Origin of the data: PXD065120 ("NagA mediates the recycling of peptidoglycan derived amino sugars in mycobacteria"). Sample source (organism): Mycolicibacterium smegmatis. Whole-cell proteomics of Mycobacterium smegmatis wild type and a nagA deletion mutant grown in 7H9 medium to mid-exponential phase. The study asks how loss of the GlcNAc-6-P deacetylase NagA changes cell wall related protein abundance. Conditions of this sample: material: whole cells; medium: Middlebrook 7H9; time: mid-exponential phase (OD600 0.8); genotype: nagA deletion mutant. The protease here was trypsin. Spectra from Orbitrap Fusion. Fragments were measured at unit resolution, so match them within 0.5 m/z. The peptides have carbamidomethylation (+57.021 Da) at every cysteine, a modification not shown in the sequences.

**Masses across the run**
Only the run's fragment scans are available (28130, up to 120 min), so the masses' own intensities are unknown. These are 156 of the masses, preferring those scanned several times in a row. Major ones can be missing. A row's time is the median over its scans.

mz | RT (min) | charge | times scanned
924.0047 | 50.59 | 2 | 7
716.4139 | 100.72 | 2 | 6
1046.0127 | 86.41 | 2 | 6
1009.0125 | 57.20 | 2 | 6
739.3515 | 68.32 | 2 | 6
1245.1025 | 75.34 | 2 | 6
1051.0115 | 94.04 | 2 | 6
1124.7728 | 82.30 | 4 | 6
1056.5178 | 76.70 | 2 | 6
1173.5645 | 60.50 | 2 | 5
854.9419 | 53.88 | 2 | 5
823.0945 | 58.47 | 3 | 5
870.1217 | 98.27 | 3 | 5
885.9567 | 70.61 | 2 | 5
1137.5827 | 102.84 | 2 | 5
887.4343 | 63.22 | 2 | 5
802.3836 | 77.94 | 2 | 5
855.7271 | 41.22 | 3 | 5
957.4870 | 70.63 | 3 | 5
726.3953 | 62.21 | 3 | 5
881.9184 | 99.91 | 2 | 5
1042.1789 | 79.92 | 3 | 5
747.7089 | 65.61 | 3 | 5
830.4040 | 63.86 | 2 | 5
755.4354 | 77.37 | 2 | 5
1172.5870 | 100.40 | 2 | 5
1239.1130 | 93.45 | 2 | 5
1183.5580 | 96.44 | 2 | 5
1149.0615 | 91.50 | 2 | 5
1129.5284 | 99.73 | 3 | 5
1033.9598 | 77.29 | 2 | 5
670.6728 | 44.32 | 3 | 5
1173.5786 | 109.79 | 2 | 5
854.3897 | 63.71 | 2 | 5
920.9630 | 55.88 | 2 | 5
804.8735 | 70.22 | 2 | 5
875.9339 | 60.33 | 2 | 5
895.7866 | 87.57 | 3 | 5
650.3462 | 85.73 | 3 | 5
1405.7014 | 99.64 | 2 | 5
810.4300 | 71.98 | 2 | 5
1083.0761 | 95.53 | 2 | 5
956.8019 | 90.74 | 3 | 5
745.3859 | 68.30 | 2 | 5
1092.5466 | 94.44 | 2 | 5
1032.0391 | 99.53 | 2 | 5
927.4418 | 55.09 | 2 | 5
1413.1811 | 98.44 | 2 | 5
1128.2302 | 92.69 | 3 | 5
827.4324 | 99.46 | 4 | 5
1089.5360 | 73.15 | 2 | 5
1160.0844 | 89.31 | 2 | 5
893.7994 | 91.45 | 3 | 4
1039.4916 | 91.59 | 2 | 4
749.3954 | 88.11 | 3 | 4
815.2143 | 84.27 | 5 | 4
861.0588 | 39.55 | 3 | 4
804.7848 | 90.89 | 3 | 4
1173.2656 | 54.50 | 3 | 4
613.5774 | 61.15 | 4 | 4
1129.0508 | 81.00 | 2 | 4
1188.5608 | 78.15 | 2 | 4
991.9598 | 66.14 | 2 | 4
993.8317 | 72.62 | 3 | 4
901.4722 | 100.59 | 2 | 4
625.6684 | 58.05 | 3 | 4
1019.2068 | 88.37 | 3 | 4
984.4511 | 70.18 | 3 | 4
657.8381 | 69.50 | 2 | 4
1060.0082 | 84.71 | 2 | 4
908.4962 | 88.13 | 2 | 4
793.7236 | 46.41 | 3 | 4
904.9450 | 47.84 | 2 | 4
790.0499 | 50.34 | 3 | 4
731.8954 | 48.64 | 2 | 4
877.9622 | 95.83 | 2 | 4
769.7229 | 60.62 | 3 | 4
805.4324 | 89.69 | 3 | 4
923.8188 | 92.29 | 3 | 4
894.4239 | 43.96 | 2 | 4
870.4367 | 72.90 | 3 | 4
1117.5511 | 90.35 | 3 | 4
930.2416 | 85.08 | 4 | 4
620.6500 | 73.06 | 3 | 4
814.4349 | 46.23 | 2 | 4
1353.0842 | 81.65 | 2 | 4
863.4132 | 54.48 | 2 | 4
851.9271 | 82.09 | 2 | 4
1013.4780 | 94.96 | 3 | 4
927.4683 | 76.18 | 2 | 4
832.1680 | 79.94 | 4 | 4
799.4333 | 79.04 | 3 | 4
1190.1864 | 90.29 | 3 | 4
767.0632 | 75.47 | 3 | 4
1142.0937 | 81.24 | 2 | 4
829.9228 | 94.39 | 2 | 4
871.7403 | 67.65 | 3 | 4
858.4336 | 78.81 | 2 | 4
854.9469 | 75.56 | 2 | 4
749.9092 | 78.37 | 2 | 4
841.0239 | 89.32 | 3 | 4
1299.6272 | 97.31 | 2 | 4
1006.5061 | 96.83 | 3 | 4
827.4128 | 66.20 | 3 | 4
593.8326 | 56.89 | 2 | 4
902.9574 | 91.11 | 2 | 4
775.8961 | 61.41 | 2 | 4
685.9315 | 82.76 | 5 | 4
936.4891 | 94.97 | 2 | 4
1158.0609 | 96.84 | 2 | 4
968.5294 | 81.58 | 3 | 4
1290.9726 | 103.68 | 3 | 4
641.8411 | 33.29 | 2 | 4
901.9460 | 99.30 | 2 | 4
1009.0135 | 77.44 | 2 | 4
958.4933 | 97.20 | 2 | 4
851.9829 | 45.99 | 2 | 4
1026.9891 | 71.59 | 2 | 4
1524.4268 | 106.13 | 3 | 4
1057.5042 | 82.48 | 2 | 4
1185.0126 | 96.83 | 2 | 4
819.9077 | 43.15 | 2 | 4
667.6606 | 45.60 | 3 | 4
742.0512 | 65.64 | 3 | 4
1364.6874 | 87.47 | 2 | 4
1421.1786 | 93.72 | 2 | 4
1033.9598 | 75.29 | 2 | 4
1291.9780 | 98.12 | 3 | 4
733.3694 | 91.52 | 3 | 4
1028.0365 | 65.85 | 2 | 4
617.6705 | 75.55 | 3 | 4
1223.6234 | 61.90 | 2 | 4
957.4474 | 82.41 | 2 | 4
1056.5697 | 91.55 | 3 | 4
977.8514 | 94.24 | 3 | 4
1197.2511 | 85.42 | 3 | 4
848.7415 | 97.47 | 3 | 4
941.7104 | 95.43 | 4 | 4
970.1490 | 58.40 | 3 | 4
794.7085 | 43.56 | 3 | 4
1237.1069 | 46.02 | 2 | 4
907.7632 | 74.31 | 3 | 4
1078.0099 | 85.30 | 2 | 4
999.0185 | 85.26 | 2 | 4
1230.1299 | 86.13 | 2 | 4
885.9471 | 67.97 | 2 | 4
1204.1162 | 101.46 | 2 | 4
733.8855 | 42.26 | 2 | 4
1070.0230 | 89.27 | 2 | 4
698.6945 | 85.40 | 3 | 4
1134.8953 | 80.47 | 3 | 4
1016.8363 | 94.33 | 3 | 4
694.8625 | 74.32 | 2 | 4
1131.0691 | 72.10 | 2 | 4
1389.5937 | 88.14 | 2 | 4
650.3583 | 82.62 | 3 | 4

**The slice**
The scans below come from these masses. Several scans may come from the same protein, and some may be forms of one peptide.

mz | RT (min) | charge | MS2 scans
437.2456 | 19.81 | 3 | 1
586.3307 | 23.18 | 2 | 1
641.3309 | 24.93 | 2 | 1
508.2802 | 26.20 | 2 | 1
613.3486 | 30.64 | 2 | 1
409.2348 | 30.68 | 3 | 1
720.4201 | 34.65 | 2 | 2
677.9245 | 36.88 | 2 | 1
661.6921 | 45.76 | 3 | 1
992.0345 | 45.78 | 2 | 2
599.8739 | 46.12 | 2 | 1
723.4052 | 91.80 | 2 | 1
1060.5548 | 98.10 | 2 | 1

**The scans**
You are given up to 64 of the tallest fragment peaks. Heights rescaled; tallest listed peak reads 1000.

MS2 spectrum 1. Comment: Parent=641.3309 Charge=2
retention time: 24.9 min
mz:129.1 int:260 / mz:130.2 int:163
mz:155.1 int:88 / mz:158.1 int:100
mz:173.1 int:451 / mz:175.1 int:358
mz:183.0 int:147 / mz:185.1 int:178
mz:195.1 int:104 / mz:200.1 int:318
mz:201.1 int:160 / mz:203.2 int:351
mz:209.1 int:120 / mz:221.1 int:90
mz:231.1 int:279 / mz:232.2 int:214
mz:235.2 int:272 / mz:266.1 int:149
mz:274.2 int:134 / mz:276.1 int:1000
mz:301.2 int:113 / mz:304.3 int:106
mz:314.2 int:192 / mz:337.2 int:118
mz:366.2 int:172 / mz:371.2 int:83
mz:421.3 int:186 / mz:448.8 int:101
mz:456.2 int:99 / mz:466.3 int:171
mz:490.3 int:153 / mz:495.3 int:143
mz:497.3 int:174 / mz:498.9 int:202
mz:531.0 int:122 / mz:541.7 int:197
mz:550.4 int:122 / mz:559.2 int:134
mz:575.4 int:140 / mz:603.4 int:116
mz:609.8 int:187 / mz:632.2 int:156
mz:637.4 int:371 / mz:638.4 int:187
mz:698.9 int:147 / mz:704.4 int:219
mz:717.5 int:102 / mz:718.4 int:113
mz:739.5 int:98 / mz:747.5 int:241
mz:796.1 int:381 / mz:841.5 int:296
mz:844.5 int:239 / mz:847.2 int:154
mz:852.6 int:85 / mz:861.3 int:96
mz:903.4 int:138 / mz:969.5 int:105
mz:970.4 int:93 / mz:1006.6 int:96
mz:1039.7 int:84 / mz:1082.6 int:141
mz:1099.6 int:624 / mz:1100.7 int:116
Candidates, best first:
- AQLQHELADTR: near certain, 99%
Source protein: Glycerol operon regulatory protein (MSMEG_6757, A0R727)
Peaks accounted for: 158.1 y1-NH3; 175.1 y1; 183.0 b2-NH3; 200.1 b2; 276.1 y2; 421.3 y7²⁺; 575.4 y5; 632.2 parent-H2O²⁺; 704.4 y6; 841.5 y7; 969.5 y8; 1006.6 b9; 1082.6 y9

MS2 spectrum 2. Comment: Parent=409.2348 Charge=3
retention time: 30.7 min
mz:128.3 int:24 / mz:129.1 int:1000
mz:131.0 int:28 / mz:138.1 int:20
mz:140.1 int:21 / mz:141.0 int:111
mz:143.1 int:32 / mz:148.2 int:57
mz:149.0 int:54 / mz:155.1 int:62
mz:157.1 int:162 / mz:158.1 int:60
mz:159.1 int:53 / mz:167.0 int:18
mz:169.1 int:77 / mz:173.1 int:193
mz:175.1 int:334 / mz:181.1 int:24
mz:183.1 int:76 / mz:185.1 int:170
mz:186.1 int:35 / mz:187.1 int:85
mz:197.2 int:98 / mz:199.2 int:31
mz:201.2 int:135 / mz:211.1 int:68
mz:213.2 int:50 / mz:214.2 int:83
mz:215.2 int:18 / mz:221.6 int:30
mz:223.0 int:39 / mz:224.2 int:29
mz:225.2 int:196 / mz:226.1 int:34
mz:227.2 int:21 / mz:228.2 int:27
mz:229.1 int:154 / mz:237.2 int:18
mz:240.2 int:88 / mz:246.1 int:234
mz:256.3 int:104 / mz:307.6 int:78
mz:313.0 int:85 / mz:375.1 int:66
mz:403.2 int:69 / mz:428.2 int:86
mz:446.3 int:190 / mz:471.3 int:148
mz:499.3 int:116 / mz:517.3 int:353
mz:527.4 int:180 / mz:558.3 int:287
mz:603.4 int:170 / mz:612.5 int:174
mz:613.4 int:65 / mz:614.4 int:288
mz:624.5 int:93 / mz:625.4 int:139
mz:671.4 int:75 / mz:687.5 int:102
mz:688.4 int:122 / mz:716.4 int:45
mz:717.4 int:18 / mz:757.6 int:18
Candidates, best first:
- KLDAALPAAEAR: near certain, 99%
Source protein: Chaperone protein ClpB (clpB, I7G296)
Peaks accounted for: 157.1 y1-H2O; 175.1 y1; 214.2 a2; 225.2 b2-NH3; 228.2 y2-H2O; 246.1 y2; 307.6 y6²⁺; 428.2 b4 or y4-H2O; 446.3 y4; 471.3 a5; 499.3 b5; 517.3 y5; 612.5 b6; 613.4 b6 isotope; 614.4 y6

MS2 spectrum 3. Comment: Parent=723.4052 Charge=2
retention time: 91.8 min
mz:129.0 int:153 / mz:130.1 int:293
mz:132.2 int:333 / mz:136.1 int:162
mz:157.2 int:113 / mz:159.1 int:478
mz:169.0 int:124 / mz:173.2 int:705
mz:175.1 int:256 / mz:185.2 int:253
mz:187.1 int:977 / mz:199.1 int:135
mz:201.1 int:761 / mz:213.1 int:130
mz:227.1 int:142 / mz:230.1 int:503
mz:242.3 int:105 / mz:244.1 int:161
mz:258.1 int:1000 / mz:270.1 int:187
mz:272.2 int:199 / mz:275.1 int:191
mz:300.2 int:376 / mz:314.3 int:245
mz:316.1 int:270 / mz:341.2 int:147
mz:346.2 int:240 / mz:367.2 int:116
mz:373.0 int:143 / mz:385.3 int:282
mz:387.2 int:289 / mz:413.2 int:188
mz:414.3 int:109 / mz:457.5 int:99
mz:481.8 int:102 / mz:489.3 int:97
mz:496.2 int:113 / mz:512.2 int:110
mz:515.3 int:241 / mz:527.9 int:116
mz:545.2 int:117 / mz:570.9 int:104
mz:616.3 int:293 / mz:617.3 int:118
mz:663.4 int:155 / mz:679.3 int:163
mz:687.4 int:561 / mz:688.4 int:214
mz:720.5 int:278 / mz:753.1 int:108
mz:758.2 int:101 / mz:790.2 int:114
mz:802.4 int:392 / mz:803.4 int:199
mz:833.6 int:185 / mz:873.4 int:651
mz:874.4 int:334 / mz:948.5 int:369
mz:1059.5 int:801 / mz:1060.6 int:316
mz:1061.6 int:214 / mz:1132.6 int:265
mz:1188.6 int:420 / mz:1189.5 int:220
Candidates, best first:
- TVIALDLGSMVAGAK: near certain, 99%
Source protein: Chaperone protein ClpB (clpB, I7G296)
Peaks accounted for: 130.1 y1-NH3; 173.2 a2; 201.1 b2; 275.1 y3; 314.3 b3; 346.2 y4; 367.2 b4-H2O; 385.3 b4; 663.4 y7; 720.5 y8; 833.6 y9; 948.5 y10; 1061.6 y11; 1132.6 y12

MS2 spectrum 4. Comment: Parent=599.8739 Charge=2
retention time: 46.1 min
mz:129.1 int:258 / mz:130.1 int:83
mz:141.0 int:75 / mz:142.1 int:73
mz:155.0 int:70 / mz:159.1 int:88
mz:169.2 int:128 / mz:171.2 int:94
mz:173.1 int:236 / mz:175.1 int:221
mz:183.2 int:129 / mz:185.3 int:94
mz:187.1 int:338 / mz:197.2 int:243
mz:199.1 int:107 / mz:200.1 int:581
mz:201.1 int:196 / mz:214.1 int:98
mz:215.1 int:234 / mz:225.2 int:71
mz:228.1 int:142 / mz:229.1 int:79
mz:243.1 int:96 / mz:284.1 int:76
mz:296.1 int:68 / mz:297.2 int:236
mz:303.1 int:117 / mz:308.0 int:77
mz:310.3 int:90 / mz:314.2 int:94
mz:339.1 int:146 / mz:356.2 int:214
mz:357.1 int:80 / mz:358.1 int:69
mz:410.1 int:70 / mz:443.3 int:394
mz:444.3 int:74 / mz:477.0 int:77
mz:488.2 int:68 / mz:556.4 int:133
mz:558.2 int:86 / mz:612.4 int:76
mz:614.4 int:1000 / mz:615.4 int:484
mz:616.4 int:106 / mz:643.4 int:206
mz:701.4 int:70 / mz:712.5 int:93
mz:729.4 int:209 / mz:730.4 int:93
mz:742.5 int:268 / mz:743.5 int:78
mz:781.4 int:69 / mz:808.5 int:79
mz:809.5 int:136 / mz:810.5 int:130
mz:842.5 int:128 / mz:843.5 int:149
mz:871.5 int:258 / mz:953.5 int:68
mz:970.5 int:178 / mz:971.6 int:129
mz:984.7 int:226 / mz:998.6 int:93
Candidates, best first:
- LTLEVSLPAKK: near certain, 99%
Source protein: Chaperone protein ClpB (clpB, I7G296)
Peaks accounted for: 129.1 y1-H2O; 187.1 a2; 197.2 b2-H2O; 215.1 b2; 310.3 b3-H2O; 443.3 y4; 444.3 y4 isotope; 556.4 y5 or b5; 643.4 y6; 742.5 y7; 743.5 y7 isotope; 871.5 y8; 984.7 y9

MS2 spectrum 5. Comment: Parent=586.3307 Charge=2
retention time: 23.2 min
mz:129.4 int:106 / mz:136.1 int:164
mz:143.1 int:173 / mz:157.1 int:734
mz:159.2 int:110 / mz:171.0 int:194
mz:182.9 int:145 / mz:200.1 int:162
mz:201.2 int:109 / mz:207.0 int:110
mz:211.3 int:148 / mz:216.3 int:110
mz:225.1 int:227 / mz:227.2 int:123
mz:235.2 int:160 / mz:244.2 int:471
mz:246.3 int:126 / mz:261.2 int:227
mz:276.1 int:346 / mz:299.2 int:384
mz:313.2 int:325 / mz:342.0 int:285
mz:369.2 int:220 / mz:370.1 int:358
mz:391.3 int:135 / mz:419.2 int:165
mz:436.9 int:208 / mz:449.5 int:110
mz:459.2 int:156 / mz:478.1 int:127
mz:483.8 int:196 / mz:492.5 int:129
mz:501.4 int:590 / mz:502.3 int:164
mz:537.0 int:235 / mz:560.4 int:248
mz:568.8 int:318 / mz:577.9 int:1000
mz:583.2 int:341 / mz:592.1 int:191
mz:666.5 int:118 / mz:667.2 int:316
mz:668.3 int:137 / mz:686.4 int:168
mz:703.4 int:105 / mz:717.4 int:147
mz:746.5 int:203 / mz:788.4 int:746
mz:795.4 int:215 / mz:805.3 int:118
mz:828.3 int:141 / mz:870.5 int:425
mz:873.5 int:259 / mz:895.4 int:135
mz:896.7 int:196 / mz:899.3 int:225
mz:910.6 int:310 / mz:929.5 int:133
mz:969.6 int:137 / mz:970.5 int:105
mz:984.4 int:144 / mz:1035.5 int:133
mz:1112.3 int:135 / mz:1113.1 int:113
Candidates, best first:
- AVQAVSDAVRR: very likely, 95%
Source protein: Chaperone protein ClpB (clpB, I7G296)
Peaks accounted for: 143.1 a2; 157.1 y1-H2O; 171.0 b2; 299.2 b3; 313.2 y2-H2O; 370.1 b4; 501.4 y4; 502.3 y4 isotope; 686.4 y6-NH3; 703.4 y6; 873.5 y8

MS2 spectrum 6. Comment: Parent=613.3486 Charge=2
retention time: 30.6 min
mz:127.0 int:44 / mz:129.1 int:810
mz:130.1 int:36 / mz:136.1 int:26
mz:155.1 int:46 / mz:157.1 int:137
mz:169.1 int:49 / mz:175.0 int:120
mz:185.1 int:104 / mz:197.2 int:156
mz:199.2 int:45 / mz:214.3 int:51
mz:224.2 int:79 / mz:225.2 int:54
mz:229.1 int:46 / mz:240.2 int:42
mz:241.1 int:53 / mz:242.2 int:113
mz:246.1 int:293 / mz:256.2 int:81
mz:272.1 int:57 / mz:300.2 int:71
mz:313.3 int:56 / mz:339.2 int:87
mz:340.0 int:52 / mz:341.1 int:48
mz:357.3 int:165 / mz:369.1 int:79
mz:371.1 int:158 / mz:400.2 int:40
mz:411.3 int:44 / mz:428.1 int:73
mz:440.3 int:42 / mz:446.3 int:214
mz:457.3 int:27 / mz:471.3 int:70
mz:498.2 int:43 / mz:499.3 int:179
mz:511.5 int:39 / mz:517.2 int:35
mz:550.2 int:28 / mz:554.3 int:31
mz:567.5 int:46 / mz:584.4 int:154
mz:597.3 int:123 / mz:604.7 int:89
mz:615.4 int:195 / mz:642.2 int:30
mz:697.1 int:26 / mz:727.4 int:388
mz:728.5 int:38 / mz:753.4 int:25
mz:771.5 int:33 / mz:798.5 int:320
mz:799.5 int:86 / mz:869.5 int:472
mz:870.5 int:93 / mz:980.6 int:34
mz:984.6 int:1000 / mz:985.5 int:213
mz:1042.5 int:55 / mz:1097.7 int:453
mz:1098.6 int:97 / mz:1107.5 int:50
Same neutral mass as scan 2, in a different charge state and at about the same time. Shared peaks include that scan's b5, y1, y2 and y4.
Candidates, best first:
- KLDAALPAAEAR: near certain, 99%
Source protein: Chaperone protein ClpB (clpB, I7G296)
Peaks accounted for: 157.1 y1-H2O; 175.0 y1; 214.3 a2; 224.2 b2-H2O; 229.1 y2-NH3; 242.2 b2; 246.1 y2; 339.2 b3-H2O; 357.3 b3; 411.3 b4-NH3; 446.3 y4; 471.3 a5; 499.3 b5; 584.4 a6; 597.3 y6-NH3; 727.4 y7; 728.5 y7 isotope; 798.5 y8; 799.5 y8 isotope; 869.5 y9; 870.5 y9 isotope; 980.6 b10; 984.6 y10; 985.5 y10 isotope; 1097.7 y11; 1098.6 y11 isotope

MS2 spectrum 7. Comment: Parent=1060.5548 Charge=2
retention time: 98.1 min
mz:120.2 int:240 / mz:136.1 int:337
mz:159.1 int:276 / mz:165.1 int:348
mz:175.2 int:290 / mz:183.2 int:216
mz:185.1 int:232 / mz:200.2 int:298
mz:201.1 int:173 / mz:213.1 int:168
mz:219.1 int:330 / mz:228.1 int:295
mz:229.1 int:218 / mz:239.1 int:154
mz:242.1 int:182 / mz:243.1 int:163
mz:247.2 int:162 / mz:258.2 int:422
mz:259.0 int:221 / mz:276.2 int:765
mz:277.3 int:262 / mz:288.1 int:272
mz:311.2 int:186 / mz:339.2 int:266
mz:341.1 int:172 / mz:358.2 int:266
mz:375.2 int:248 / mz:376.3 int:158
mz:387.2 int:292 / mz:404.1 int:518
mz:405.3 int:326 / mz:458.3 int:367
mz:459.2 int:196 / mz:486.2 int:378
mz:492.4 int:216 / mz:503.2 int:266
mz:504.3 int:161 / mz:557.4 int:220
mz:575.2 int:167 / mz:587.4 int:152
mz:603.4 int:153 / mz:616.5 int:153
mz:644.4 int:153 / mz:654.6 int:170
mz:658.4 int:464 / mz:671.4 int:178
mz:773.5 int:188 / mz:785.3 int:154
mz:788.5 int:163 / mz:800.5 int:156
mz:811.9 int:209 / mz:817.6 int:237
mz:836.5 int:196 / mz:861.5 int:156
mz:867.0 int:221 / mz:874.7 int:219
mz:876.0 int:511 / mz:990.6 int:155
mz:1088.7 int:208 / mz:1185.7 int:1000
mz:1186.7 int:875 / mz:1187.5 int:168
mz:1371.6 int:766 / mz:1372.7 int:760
Candidates, best first:
- FQQVFVGEPSVEDTVGILR: near certain, 99%
Source protein: Chaperone protein ClpB (clpB, I7G296)
Peaks accounted for: 175.2 y1; 258.2 b2-H2O; 276.2 b2; 288.1 y2; 387.2 b3-NH3; 404.1 b3; 458.3 y4; 486.2 b4-NH3; 492.4 y9-H2O²⁺; 503.2 b4; 557.4 y5; 658.4 y6; 773.5 y7; 1185.7 y11; 1186.7 y11 isotope; 1371.6 y13; 1372.7 y13 isotope

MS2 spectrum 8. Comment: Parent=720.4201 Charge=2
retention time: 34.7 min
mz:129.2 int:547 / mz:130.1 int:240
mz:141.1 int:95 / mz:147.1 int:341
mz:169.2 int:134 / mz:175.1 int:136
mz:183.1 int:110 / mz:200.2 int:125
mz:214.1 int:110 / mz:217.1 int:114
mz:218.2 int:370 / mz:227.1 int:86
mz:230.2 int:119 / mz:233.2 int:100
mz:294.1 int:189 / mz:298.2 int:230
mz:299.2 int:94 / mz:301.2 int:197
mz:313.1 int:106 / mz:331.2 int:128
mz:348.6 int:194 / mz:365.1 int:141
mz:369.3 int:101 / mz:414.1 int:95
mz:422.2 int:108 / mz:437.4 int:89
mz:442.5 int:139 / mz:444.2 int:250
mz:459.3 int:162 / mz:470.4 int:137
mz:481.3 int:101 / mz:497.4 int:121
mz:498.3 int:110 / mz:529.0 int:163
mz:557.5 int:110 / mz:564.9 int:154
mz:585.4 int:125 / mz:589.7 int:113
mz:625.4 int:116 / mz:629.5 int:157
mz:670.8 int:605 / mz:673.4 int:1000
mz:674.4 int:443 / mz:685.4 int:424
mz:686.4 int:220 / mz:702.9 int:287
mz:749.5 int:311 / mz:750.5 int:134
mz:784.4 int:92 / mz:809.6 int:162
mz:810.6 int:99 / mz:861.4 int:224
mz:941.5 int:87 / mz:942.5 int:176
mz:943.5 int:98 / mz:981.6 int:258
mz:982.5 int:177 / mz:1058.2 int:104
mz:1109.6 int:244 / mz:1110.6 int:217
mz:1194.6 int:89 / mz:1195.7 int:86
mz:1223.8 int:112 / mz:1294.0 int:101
Candidates, best first:
- RLVQQAIGDQLAK: near certain, 99%
Source protein: Chaperone protein ClpB (clpB, I7G296)
Peaks accounted for: 129.2 a1; 147.1 y1; 200.2 y2-H2O; 218.2 y2; 331.2 y3; 369.3 b3; 459.3 y4; 497.4 b4; 625.4 b5; 809.6 b7; 810.6 b7 isotope; 943.5 y9; 981.6 b9; 982.5 b9 isotope; 1109.6 b10; 1110.6 b10 isotope

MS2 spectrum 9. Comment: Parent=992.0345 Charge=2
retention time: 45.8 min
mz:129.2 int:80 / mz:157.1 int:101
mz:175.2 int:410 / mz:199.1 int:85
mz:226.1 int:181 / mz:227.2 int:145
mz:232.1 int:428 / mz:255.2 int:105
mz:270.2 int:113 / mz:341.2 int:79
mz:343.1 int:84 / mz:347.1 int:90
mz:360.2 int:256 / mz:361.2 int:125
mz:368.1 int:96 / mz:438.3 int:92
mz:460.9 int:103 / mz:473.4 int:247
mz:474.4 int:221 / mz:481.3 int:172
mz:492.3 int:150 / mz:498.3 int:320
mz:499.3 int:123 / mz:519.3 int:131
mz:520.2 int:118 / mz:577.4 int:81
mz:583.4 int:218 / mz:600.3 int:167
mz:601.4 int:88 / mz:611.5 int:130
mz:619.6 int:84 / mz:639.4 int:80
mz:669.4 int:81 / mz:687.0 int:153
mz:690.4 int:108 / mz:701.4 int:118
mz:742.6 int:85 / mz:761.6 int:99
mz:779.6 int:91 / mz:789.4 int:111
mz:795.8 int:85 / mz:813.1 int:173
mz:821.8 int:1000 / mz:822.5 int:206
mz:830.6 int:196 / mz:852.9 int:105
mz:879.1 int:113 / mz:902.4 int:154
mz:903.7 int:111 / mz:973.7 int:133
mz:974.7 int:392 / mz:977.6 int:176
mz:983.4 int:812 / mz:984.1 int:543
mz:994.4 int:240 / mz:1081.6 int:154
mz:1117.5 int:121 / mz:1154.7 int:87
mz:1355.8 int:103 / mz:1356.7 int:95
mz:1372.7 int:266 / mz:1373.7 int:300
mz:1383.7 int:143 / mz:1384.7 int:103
Candidates, best first:
- LLDRLPSASGASSQPQLSR: near certain, 99%
Source protein: Chaperone protein ClpB (clpB, I7G296)
Peaks accounted for: 157.1 y1-H2O; 175.2 y1; 199.1 a2; 227.2 b2; 481.3 b4-NH3; 498.3 b4; 499.3 b4 isotope; 583.4 a5 or y5-NH3; 600.3 y5; 601.4 y5 isotope; 611.5 b5; 687.0 y14²⁺; 690.4 b6-H2O; 821.8 y16²⁺; 879.1 y17²⁺; 902.4 y8; 983.4 parent-H2O²⁺; 1081.6 b11; 1117.5 y11; 1372.7 y14; 1383.7 b14; 1384.7 b14 isotope

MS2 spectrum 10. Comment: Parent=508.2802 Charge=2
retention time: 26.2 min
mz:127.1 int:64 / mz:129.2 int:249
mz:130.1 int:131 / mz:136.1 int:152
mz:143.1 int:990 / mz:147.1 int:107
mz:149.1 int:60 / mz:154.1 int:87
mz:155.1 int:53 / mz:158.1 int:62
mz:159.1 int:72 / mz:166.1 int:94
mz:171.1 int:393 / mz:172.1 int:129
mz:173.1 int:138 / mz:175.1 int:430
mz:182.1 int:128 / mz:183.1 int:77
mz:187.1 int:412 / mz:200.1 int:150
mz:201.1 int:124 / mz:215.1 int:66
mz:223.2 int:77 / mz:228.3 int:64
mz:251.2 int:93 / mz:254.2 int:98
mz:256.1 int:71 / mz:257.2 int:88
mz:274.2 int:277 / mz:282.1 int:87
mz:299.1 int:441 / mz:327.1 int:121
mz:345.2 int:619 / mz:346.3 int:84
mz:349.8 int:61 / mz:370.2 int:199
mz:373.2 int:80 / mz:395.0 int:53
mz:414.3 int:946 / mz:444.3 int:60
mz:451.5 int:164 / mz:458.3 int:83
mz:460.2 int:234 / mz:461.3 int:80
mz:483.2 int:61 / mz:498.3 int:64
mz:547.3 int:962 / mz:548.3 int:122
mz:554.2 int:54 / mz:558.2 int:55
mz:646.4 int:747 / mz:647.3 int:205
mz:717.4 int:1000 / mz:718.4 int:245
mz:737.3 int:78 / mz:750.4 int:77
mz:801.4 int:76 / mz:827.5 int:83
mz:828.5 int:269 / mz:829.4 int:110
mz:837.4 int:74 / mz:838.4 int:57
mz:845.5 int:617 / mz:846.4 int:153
Against scan 5, this peptide measures about 156.10 Da lighter. Shared peaks include scan 5's b2, b3 and b4. Moved by the same mass: that scan's y4 to 345.2 (y3 here), y6 to 547.3 (y5 here), y8 to 717.4 (y7 here).
Candidates, best first:
- AVQAVSDAVR: near certain, 99%
Source protein: Chaperone protein ClpB (clpB, I7G296)
Peaks accounted for: 143.1 a2; 158.1 y1-NH3; 171.1 b2; 175.1 y1; 256.1 y2-H2O; 257.2 y2-NH3; 274.2 y2; 282.1 b3-NH3; 299.1 b3; 327.1 y3-H2O; 345.2 y3; 370.2 b4; 460.2 y4; 461.3 y4 isotope; 547.3 y5; 548.3 y5 isotope; 646.4 y6; 647.3 y6 isotope; 717.4 y7; 718.4 y7 isotope; 845.5 y8; 846.4 y8 isotope

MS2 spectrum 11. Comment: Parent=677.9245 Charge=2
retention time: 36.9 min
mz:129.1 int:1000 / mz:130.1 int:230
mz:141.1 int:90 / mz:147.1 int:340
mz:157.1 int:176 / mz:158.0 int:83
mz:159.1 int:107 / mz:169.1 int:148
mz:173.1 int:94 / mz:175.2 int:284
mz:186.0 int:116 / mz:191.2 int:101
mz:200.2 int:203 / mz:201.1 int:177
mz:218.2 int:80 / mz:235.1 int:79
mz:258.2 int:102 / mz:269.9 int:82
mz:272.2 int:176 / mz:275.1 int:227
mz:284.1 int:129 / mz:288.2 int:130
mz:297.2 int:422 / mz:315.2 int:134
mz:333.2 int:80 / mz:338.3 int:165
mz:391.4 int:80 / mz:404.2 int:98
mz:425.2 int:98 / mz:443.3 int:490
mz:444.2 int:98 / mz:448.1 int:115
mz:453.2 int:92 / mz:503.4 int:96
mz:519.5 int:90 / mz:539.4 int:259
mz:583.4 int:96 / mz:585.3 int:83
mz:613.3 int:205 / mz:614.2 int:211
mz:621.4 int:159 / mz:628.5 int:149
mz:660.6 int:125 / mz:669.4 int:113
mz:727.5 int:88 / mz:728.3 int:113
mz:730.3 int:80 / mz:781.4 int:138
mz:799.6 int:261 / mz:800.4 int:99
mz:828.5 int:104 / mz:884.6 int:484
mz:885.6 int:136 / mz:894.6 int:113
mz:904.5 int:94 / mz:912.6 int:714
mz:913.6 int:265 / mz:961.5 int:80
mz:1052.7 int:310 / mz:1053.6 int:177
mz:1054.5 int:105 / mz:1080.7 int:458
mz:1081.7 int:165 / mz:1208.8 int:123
Candidates, best first:
- RLTLEVSLPAKK: near certain, 99%
Source protein: Chaperone protein ClpB (clpB, I7G296)
Peaks accounted for: 129.1 a1; 147.1 y1; 258.2 y2-NH3; 275.1 y2; 425.2 y4-H2O; 443.3 y4; 444.2 y4 isotope; 539.4 y5-NH3; 585.3 a5; 613.3 b5; 781.4 b7-H2O; 799.6 b7; 800.4 b7 isotope; 894.6 b8-H2O; 912.6 b8; 913.6 b8 isotope; 1052.7 a10; 1080.7 b10; 1081.7 b10 isotope; 1208.8 b11

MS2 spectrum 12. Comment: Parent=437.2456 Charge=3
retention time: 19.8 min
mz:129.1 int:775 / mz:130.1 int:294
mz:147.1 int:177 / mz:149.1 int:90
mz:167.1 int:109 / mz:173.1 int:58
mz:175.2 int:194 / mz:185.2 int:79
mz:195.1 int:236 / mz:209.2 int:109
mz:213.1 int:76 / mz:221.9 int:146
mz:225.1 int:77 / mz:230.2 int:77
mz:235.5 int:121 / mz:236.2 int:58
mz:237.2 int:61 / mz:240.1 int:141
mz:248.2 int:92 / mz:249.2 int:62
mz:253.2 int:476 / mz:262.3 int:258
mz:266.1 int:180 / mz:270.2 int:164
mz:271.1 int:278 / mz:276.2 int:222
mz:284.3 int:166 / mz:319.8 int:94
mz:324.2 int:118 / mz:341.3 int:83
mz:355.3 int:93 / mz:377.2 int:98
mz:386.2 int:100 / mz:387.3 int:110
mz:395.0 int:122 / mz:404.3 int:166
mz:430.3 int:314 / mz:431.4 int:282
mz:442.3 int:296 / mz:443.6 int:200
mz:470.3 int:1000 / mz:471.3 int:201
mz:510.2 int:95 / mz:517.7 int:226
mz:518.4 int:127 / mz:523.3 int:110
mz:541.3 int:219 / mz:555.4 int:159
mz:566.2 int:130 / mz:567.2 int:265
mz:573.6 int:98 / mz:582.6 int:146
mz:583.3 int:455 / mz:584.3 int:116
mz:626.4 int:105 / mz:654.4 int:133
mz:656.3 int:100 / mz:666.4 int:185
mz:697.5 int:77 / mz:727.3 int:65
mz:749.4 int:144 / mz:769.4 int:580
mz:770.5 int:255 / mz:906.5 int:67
Candidates, best first:
- LRAELADHKEK: near certain, 99%
Source protein: Chaperone protein ClpB (clpB, I7G296)
Peaks accounted for: 129.1 y1-H2O; 147.1 y1; 253.2 b2-NH3; 270.2 b2; 271.1 y4²⁺; 276.2 y2; 324.2 b3-NH3; 341.3 b3; 386.2 y3-H2O; 387.3 y3-NH3; 404.3 y3; 442.3 a4; 470.3 b4; 471.3 b4 isotope; 517.7 b9²⁺; 523.3 y4-H2O; 541.3 y4; 582.6 b10²⁺; 583.3 b5; 584.3 b5 isotope; 654.4 b6; 656.3 y5; 727.3 y6; 769.4 b7; 770.5 b7 isotope; 906.5 b8

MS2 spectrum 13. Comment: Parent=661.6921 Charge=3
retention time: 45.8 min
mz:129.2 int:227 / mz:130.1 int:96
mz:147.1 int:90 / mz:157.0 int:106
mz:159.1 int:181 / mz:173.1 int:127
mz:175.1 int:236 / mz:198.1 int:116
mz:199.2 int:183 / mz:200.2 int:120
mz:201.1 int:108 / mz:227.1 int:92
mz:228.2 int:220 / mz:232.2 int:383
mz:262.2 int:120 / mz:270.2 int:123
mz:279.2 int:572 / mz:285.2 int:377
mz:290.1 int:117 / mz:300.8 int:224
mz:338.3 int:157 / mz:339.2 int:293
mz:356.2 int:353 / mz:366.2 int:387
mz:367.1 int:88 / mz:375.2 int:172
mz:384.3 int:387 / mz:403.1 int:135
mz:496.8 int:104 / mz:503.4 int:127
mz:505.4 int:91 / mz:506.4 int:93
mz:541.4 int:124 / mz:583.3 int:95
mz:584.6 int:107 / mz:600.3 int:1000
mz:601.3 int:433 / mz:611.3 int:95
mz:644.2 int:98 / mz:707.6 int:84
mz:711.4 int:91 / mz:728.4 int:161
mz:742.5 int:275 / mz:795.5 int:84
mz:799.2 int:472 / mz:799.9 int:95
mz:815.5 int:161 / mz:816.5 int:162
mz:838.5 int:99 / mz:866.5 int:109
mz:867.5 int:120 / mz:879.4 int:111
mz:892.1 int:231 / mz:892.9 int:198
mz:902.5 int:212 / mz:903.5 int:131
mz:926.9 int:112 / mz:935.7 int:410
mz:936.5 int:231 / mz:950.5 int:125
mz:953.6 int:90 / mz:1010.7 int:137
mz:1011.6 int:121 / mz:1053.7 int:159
Same neutral mass as scan 9, at another charge and at about the same time. Shared peaks include that scan's b2, b5, y1, y5 and y8.
Candidates, best first:
- LLDRLPSASGASSQPQLSR: near certain, 99%
Source protein: Chaperone protein ClpB (clpB, I7G296)
Peaks accounted for: 175.1 y1; 199.2 a2; 227.1 b2; 262.2 y2; 300.8 y5²⁺; 375.2 y3; 496.8 b10-H2O²⁺; 503.4 y4; 541.4 b11²⁺; 600.3 y5; 601.3 y5 isotope; 611.3 b5; 711.4 y6-NH3; 728.4 y6; 795.5 b7; 815.5 y7; 838.5 a8; 866.5 b8; 902.5 y8; 903.5 y8 isotope; 935.7 y18²⁺; 953.6 b9; 1010.7 b10

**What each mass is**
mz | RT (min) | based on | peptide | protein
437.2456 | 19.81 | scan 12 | LRAELADHKEK | clpB
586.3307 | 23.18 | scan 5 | AVQAVSDAVRR | clpB
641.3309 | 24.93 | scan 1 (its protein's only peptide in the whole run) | AQLQHELADTR | Glycerol operon regulatory protein (A0R727) (rests on one peptide)
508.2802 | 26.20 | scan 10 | AVQAVSDAVR | clpB
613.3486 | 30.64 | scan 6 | KLDAALPAAEAR | clpB
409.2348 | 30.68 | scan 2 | KLDAALPAAEAR | clpB
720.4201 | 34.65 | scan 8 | RLVQQAIGDQLAK | clpB
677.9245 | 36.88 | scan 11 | RLTLEVSLPAKK | clpB
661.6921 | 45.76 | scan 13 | LLDRLPSASGASSQPQLSR | clpB
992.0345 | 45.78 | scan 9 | LLDRLPSASGASSQPQLSR | clpB
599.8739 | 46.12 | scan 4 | LTLEVSLPAKK | clpB
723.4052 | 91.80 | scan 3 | TVIALDLGSMVAGAK | clpB
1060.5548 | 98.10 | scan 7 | FQQVFVGEPSVEDTVGILR | clpB

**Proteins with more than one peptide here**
- Scans 2, 3, 4, 5, 6, 7, 8, 9, 10, 11, 12 and 13: 10 peptides of Chaperone protein ClpB (clpB, I7G296). These scans cover residues 67-85, 236-250, 334-352, 445-455, 513-524, 578-588, 780-791 and 809-821 of its 848 residues.